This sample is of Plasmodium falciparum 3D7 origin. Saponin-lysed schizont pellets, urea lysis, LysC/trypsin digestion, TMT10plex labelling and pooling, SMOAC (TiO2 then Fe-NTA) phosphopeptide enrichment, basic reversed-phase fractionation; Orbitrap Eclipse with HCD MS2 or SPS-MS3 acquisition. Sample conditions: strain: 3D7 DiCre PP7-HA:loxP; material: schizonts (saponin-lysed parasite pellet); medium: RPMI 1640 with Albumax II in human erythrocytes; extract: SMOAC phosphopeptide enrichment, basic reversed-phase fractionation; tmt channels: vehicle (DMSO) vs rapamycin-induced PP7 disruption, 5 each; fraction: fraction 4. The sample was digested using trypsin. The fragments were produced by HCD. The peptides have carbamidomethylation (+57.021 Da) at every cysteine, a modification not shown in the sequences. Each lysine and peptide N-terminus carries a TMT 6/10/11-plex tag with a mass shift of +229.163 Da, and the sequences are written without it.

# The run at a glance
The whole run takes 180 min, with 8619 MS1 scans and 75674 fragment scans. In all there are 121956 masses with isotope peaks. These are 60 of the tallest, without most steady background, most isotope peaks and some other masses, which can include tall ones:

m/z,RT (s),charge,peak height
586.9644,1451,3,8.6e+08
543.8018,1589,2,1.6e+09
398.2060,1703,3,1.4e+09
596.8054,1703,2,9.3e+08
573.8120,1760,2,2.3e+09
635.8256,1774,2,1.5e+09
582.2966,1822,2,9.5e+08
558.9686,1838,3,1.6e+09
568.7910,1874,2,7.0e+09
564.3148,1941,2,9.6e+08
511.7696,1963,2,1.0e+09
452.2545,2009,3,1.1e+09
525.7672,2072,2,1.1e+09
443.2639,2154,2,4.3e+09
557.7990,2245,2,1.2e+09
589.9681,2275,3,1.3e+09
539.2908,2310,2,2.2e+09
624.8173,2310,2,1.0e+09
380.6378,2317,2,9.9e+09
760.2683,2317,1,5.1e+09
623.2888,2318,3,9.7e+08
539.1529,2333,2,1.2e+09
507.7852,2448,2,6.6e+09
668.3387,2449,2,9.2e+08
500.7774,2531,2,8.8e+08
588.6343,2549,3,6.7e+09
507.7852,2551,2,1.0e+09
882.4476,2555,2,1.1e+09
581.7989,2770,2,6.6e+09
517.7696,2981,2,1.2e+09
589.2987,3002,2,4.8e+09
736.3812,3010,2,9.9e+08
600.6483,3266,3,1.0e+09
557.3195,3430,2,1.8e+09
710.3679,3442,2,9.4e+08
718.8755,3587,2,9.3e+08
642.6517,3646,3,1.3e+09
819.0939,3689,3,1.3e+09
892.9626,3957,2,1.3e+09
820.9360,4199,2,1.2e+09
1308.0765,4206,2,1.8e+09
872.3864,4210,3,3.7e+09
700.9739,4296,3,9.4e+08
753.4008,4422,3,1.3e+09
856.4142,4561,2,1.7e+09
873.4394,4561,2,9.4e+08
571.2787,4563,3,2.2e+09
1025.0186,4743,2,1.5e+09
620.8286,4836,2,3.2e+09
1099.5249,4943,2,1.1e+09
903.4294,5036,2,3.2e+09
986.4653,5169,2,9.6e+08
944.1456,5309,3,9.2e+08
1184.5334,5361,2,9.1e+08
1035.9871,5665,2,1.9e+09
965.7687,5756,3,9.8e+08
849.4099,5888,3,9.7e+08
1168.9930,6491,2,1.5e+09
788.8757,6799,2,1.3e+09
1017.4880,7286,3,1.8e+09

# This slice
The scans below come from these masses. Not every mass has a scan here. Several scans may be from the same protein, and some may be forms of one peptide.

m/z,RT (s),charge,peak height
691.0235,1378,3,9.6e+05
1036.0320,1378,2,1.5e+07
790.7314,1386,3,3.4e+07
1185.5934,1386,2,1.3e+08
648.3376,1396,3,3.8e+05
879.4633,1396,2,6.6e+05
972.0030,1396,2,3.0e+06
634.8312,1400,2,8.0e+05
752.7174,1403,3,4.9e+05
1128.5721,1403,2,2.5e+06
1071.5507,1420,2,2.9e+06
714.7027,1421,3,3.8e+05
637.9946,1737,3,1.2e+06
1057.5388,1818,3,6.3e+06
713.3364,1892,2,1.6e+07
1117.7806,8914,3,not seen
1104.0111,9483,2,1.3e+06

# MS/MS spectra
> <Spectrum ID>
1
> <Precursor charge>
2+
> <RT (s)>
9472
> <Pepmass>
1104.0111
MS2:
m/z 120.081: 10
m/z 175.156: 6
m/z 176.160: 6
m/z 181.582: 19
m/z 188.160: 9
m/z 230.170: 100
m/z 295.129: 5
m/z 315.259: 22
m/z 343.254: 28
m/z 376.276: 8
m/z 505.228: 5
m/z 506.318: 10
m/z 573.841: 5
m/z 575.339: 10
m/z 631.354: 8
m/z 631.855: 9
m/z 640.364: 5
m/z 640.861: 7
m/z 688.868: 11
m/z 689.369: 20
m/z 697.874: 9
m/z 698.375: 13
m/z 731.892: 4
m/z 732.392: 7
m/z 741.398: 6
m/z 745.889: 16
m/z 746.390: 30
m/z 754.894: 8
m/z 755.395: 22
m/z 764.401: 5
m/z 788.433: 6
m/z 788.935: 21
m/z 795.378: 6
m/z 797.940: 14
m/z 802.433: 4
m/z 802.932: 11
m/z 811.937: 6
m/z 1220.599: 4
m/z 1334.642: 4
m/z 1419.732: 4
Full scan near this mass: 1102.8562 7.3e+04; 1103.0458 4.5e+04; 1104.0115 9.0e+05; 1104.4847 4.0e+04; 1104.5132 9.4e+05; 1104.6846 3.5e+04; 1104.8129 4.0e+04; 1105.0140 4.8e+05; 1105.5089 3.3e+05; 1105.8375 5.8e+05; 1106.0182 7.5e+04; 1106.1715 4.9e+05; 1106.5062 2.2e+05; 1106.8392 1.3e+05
Likeliest peptide: not identified

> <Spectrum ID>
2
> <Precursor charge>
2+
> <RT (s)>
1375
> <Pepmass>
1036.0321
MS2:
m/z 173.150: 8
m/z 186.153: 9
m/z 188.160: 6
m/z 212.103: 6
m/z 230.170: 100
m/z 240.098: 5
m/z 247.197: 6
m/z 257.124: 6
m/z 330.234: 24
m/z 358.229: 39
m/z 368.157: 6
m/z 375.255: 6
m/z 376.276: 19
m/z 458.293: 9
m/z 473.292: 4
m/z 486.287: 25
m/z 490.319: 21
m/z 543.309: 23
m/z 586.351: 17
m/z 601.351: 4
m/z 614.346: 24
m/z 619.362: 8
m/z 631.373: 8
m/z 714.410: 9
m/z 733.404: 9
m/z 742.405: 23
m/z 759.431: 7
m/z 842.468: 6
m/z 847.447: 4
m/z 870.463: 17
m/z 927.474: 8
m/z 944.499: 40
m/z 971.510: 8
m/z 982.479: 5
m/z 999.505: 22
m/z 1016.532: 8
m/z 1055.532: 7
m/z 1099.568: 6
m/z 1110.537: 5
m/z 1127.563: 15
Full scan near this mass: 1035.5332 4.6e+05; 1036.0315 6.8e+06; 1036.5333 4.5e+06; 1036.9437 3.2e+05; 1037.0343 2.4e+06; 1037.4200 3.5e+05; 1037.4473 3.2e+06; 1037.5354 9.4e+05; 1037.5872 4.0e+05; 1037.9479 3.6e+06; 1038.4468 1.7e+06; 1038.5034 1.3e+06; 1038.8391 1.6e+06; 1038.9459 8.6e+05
Likeliest peptide: QQGAQQEQPNNENK 99%
Explained peaks: 230.170: cleaved tag, 944.499: y6, 358.229: b1, 486.287: b2, 614.346: b4, 330.234: a1, 543.309: b3, 742.405: b5, 999.505: b7, 490.319: y2, 376.276: y1, 870.463: b6, 586.351: a4, 1127.563: b8, 458.293: a2, 733.404: y4, 714.410: a5, 927.474: y6-17, 619.362: y3, 971.510: a7, 1055.532: y7-17, 257.124: int(QQ), 1099.568: a8, 842.468: a6, 212.103: int(PN), 1110.537: b8-17, 982.479: b7-17, 601.351: y3-18, 847.447: y5, 473.292: y2-17

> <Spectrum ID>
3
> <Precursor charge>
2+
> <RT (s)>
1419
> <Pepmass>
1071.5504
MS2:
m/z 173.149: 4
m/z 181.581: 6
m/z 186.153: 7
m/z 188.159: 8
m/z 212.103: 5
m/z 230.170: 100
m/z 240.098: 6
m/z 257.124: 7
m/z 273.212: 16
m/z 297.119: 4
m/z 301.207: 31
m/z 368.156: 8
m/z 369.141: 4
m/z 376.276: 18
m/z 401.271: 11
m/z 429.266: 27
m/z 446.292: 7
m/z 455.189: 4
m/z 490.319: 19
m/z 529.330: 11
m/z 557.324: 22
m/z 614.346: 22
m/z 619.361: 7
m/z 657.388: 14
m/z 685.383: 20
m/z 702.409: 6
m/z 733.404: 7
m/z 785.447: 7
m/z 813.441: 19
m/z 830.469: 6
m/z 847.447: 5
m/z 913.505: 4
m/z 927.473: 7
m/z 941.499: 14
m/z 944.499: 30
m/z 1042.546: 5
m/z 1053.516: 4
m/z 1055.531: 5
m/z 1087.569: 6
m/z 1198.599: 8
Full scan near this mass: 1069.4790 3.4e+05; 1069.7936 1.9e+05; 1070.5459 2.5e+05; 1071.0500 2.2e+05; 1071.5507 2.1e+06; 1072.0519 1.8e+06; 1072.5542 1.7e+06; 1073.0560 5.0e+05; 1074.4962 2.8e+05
Relative to scan 2, this peptide measures about 71.04 Da heavier. The peaks in common include scan 2's y1, y2, y3, y4, y5 and y6. Shifted by that mass: scan 2's b1 to 429.266 (b2 here), b2 to 557.324 (b3 here), b3 to 614.346 (b4 here), b4 to 685.383 (b5 here), b5 to 813.441 (b6 here).
Likeliest peptide: AQQGAQQEQPNNENK 99%
Explained peaks: 230.170: cleaved tag, 301.207: b1, 944.499: y6, 429.266: b2, 614.346: b4, 557.324: b3, 685.383: b5, 490.319: y2, 813.441: b6, 376.276: y1, 273.212: a1, 941.499: b7, 657.388: a5, 529.330: a3, 401.271: a2, 1198.599: b9, 619.361: y3, 927.473: y6-17, 733.404: y4, 785.447: a6, 257.124: int(QQ), 1055.531: y7-17, 212.103: int(PN), 847.447: y5, 455.189: int(PNNE), 1053.516: b8-17, 913.505: a7

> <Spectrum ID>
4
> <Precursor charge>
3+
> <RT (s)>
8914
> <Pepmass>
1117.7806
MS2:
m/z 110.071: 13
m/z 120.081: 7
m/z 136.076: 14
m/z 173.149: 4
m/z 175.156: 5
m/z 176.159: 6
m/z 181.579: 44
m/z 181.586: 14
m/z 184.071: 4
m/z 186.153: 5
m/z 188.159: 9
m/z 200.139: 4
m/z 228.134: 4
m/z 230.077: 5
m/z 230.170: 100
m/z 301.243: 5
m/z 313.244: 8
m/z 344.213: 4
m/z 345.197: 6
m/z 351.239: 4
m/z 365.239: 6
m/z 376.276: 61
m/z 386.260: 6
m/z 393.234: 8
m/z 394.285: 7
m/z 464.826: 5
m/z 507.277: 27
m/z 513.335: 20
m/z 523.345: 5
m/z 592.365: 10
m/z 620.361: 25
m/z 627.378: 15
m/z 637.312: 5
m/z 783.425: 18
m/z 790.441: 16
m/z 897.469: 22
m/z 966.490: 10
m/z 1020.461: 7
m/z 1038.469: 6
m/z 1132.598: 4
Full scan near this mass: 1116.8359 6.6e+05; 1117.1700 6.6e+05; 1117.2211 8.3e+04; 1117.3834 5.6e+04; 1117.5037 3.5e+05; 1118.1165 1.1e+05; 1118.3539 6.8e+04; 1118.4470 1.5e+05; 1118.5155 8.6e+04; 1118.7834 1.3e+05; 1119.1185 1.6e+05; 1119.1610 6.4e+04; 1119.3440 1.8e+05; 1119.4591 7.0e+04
Likeliest peptide: no peptide assigned

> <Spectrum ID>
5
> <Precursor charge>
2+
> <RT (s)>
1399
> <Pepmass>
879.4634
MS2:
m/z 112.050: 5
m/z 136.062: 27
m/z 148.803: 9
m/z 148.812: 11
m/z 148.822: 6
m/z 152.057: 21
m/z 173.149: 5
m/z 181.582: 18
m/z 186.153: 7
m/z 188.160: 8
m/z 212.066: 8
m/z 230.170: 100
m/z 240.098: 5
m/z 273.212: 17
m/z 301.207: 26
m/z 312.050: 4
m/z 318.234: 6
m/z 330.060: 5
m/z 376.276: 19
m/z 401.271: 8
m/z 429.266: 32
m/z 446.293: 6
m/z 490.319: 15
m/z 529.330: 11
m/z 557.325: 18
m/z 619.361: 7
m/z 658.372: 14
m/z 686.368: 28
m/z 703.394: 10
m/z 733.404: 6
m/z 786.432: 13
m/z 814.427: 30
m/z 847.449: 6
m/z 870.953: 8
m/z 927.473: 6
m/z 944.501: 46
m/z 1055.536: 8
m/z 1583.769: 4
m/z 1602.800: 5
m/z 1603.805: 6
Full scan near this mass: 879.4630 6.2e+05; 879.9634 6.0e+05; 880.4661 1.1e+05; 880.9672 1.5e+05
Against scan 2, the neutral mass is about 313.14 Da lighter. Shared peaks include that scan's y1, y2, y3, y4, y5 and y6. Moved by the same mass: scan 2's b4 to 301.207 (b1 here), b5 to 429.266 (b2 here), b6 to 557.325 (b3 here), b7 to 686.368 (b4 here), b8 to 814.427 (b5 here).
Likeliest peptide: AQQEQPNNENK 99%
Explained peaks: 230.170: cleaved tag, 944.501: y6, 429.266: b2, 814.427: b5, 686.368: b4, 301.207: b1, 376.276: y1, 557.325: b3, 273.212: a1, 490.319: y2, 658.372: a4, 786.432: a5, 529.330: a3, 401.271: a2, 870.953: prec-17(2+), 1055.536: y7-17, 619.361: y3, 733.404: y4, 847.449: y5, 927.473: y6-17

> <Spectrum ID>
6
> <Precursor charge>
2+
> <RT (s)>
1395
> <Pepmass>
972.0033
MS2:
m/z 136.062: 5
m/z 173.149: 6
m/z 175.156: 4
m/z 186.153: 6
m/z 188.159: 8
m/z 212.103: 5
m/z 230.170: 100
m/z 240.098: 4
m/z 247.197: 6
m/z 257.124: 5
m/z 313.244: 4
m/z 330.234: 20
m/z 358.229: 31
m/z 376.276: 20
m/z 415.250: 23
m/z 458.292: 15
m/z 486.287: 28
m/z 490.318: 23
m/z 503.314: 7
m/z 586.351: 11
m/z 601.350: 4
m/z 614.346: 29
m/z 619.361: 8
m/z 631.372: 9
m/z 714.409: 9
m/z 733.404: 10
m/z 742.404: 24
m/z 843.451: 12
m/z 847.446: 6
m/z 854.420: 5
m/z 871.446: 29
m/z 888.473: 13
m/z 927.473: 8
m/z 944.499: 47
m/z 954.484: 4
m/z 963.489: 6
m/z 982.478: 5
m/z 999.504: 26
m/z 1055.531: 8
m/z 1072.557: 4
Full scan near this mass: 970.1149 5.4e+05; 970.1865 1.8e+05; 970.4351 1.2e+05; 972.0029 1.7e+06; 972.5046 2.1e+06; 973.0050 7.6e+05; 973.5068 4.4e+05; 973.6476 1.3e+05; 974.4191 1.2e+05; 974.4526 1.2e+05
Against scan 2, this peptide measures about 128.06 Da lighter. The peaks in common include scan 2's b1, y1, y2, y3, y4, y5 and y6. Shifted by that mass: that scan's b3 to 415.250 (b2 here), b4 to 486.287 (b3 here), b5 to 614.346 (b4 here), b6 to 742.404 (b5 here), b7 to 871.446 (b6 here).
Likeliest peptide: QGAQQEQPNNENK 99%
Explained peaks: 230.170: cleaved tag, 944.499: y6, 358.229: b1, 614.346: b4, 871.446: b6, 486.287: b3, 999.504: b7, 742.404: b5, 415.250: b2, 490.318: y2, 376.276: y1, 330.234: a1, 458.292: a3, 843.451: a6, 586.351: a4, 733.404: y4, 714.409: a5, 1055.531: y7-17, 927.473: y6-17, 619.361: y3, 847.446: y5, 963.489: prec-17(2+), 982.478: b7-17, 257.124: int(QQ), 854.420: b6-17, 212.103: int(PN), 1072.557: y7, 601.350: y3-18

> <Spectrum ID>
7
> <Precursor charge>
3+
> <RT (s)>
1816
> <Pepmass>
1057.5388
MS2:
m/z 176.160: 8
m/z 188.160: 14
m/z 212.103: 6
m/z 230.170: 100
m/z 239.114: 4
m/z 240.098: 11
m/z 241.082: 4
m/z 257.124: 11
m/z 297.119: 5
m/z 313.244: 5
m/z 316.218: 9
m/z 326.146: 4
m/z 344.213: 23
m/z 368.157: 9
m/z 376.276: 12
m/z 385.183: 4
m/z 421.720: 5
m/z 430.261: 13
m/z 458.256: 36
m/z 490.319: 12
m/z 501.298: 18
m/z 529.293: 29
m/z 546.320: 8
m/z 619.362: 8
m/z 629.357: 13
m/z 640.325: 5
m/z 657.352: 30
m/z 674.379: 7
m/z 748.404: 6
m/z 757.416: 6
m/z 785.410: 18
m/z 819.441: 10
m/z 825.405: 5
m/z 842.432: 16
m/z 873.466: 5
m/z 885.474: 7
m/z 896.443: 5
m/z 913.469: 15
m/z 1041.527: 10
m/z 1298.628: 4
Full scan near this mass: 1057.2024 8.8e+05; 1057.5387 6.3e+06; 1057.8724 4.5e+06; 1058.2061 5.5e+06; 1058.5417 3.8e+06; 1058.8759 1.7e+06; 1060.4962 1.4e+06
Against scan 3, the neutral mass is about 1028.51 Da heavier. Shared peaks include that scan's y1, y2 and y3.
Likeliest peptide: NNAQQGAQQEQPNNENKAEENK 99%
Explained peaks: 230.170: cleaved tag, 458.256: b2, 657.352: b4, 529.293: b3, 344.213: b1, 501.298: a3, 785.410: b5, 842.432: b6, 913.469: b7, 430.261: a2, 629.357: a4, 490.319: y2, 376.276: y1, 257.124: int(QQ), 819.441: y5, 1041.527: b8, 316.218: a1, 619.362: y3, 885.474: a7, 748.404: y4, 212.103: int(PN), 757.416: a5, 825.405: b6-17, 896.443: b7-17, 640.325: b4-17, 385.183: int(AQQG), 1298.628: b10, 326.146: int(PNN)

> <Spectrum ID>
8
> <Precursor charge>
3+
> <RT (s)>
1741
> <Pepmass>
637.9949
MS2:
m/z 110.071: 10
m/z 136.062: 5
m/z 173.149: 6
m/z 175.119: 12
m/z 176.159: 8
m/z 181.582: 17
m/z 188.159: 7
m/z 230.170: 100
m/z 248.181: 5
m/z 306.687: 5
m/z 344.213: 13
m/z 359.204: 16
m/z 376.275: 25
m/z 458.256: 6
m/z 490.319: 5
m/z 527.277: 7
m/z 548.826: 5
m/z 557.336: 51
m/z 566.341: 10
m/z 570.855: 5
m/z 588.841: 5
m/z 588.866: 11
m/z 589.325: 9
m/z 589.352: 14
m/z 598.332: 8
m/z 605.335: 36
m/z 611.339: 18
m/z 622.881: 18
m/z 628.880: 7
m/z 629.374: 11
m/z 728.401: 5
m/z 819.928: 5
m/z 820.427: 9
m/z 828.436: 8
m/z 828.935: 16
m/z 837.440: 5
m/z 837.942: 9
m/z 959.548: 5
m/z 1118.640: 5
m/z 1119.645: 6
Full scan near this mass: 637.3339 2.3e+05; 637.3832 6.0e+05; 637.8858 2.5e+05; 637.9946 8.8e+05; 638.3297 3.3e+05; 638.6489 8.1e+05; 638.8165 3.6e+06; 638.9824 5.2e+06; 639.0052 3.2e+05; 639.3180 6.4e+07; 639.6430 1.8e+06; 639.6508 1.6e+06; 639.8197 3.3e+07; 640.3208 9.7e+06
Likeliest peptide: NNS[Phospho]LNTNKEPSR 60% / NNSLNT[Phospho]NKEPSR 15% / none of these 25%
The peaks do not settle the modification site.
Explained peaks (top candidate): 230.170: cleaved tag, 605.335: prec-98(3+), 359.204: y3, 344.213: b1, 175.119: y1, 527.277: b3-98, 458.256: b2, 728.401: b9-98(2+), 959.548: y6

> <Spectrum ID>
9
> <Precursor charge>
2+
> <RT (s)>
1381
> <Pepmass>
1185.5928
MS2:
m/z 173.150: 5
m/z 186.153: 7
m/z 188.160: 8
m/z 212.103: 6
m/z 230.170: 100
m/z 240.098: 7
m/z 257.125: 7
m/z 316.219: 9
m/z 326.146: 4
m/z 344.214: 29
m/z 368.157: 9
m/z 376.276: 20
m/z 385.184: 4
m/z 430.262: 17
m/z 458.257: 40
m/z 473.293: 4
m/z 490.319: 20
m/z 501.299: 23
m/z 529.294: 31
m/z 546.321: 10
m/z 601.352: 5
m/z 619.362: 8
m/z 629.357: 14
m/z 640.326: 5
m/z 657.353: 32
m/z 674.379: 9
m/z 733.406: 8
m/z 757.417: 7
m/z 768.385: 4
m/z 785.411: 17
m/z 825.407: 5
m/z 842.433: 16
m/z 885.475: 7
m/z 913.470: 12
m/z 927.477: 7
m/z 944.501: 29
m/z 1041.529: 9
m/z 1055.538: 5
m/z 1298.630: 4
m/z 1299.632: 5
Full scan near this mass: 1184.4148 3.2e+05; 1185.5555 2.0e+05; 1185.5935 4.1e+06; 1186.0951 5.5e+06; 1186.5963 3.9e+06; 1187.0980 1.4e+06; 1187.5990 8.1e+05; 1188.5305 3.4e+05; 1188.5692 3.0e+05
Relative to scan 3, this peptide measures about 228.08 Da heavier. The peaks in common include that scan's y1, y2, y3, y4 and y6. Shifted by that mass: that scan's b1 to 529.294 (b3 here), b2 to 657.353 (b4 here), b3 to 785.411 (b5 here), b4 to 842.433 (b6 here), b5 to 913.470 (b7 here).
Likeliest peptide: NNAQQGAQQEQPNNENK 99%
Explained peaks: 230.170: cleaved tag, 458.257: b2, 657.353: b4, 529.294: b3, 944.501: y6, 344.214: b1, 501.299: a3, 490.319: y2, 376.276: y1, 785.411: b5, 430.262: a2, 842.433: b6, 629.357: a4, 913.470: b7, 316.219: a1, 1041.529: b8, 619.362: y3, 733.406: y4, 257.125: int(QQ), 757.417: a5, 927.477: y6-17, 885.475: a7, 212.103: int(PN), 640.326: b4-17, 1299.632: b10 iso1, 1055.538: y7-17, 601.352: y3-18, 825.407: b6-17, 326.146: int(PNN), 473.293: y2-17, 385.184: int(AQQG), 1298.630: b10, 768.385: b5-17

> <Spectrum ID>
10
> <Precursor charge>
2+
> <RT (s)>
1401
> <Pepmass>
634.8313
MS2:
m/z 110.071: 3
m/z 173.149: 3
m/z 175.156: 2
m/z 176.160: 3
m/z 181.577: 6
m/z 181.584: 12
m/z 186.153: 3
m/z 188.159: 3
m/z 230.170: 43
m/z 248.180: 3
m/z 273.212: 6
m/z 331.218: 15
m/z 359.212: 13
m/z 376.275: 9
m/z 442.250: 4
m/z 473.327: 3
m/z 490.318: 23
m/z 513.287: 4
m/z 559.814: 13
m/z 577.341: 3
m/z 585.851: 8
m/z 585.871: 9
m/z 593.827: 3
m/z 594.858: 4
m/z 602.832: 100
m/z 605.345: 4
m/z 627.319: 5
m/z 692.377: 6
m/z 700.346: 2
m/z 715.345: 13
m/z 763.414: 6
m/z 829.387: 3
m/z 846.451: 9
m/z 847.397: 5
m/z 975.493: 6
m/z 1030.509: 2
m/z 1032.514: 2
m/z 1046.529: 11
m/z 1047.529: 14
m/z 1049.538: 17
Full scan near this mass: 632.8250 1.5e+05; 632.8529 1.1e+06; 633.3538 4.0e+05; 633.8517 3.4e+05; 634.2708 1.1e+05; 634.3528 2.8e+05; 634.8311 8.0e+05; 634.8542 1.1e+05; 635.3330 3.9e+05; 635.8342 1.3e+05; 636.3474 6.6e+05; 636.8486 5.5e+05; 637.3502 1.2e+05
Likeliest peptide: EM[Oxidation]ASDNK 99%
Explained peaks: 602.832: prec-64(2+), 230.170: cleaved tag, 490.318: y2, 331.218: a1, 715.345: b5-64, 359.212: b1, 376.275: y1, 846.451: y6-64, 763.414: y5, 692.377: y4, 605.345: y3, 442.250: b2-64, 513.287: b3-64, 829.387: b6-64

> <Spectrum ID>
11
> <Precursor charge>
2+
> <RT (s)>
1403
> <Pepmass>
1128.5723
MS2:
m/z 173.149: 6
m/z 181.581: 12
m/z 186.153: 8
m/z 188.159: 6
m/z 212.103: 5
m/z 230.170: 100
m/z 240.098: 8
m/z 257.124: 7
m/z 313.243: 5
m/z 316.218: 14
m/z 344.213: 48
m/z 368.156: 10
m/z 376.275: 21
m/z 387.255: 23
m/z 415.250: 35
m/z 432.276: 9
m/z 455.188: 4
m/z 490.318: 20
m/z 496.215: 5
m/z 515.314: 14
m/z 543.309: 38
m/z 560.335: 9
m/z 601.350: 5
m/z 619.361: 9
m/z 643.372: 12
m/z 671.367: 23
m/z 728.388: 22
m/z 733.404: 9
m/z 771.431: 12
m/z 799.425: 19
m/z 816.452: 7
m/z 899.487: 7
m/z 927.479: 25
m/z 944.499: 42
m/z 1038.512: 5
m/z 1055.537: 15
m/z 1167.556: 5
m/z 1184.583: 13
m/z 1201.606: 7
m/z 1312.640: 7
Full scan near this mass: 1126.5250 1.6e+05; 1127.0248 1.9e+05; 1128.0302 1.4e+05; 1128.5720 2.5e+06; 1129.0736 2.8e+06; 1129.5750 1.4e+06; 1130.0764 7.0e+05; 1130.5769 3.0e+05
Against scan 9, this peptide measures about 114.04 Da lighter. The peaks in common include that scan's b1, y1, y2, y3, y4 and y6. Moved by the same mass: that scan's b3 to 415.250 (b2 here), b4 to 543.309 (b3 here), b5 to 671.367 (b4 here), b6 to 728.388 (b5 here), b7 to 799.425 (b6 here).
Likeliest peptide: NAQQGAQQEQPNNENK 99%
Explained peaks: 230.170: cleaved tag, 344.213: b1, 944.499: y6, 543.309: b3, 415.250: b2, 927.479: b7, 671.367: b4, 387.255: a2, 728.388: b5, 376.275: y1, 490.318: y2, 799.425: b6, 1055.537: b8, 515.314: a3, 316.218: a1, 1184.583: b9, 643.372: a4, 771.431: a6, 619.361: y3, 733.404: y4, 257.124: int(QQ), 1201.606: y8, 899.487: a7, 1312.640: b10, 1038.512: b8-17, 212.103: int(PN), 1167.556: b9-17, 601.350: y3-18, 455.188: int(PNNE)

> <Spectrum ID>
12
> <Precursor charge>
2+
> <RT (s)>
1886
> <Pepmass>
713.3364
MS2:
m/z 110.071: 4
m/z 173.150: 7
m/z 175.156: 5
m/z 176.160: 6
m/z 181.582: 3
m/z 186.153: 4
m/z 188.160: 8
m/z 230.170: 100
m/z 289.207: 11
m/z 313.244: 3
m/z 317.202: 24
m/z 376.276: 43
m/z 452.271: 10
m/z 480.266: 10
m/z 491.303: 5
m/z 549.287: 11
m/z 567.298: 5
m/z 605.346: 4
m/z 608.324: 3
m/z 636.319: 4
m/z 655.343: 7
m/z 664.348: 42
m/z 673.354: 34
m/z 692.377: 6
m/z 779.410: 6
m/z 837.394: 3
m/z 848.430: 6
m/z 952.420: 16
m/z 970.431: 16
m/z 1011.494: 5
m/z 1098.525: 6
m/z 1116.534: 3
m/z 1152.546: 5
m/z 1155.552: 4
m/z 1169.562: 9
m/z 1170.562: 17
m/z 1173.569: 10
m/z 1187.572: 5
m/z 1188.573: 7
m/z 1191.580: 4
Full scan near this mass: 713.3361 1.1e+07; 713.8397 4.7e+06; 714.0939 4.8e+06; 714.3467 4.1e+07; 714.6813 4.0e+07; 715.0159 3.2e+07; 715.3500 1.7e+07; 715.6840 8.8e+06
Likeliest peptide: SYS[Phospho]SSNDK 65% / SYSS[Phospho]SNDK 30%
The peaks do not settle the modification site.
Explained peaks (top candidate): 230.170: cleaved tag, 376.276: y1, 664.348: prec-98(2+), 317.202: b1, 952.420: b7-98, 289.207: a1, 549.287: b3-98, 452.271: a2, 480.266: b2, 779.410: y5, 848.430: y6-98, 692.377: y4, 1011.494: y7-98, 491.303: y2, 605.346: y3, 636.319: b4-98, 837.394: b6-98

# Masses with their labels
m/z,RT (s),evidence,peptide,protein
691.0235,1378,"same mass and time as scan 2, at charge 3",QQGAQQEQPNNENK,Heat shock protein 70 (Q8II24)
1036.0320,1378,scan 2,QQGAQQEQPNNENK,Heat shock protein 70 (Q8II24)
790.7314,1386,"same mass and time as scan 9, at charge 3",NNAQQGAQQEQPNNENK,Heat shock protein 70 (Q8II24)
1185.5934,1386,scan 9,NNAQQGAQQEQPNNENK,Heat shock protein 70 (Q8II24)
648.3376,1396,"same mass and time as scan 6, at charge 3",QGAQQEQPNNENK,Heat shock protein 70 (Q8II24)
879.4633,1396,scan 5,AQQEQPNNENK,Heat shock protein 70 (Q8II24)
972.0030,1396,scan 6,QGAQQEQPNNENK,Heat shock protein 70 (Q8II24)
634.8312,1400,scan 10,EM[Oxidation]ASDNK,Heat shock protein 70 (Q8II24)
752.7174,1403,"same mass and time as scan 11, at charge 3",NAQQGAQQEQPNNENK,Heat shock protein 70 (Q8II24)
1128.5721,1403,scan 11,NAQQGAQQEQPNNENK,Heat shock protein 70 (Q8II24)
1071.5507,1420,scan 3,AQQGAQQEQPNNENK,Heat shock protein 70 (Q8II24)
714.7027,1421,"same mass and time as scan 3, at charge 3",AQQGAQQEQPNNENK,Heat shock protein 70 (Q8II24)
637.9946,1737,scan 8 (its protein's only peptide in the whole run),NNS[Phospho]LNTNKEPSR (uncertain),"aminodeoxychorismate synthase (Q8I2T0), if the peptide is right (rests on one peptide)"
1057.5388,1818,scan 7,NNAQQGAQQEQPNNENKAEENK,Heat shock protein 70 (Q8II24)
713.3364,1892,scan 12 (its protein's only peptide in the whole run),SYS[Phospho]SSNDK (site uncertain),Signal peptidase complex subunit 1 (Q8ILC7) (rests on one peptide)
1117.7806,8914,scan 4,unassigned,-
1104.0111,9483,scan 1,unassigned,-

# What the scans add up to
- Scans 2, 3, 5, 6, 7, 9, 10 and 11: 8 peptides of Heat shock protein 70 (PF3D7_1134000, Q8II24). These scans cover residues 480-486 and 639-660 of its 663 residues.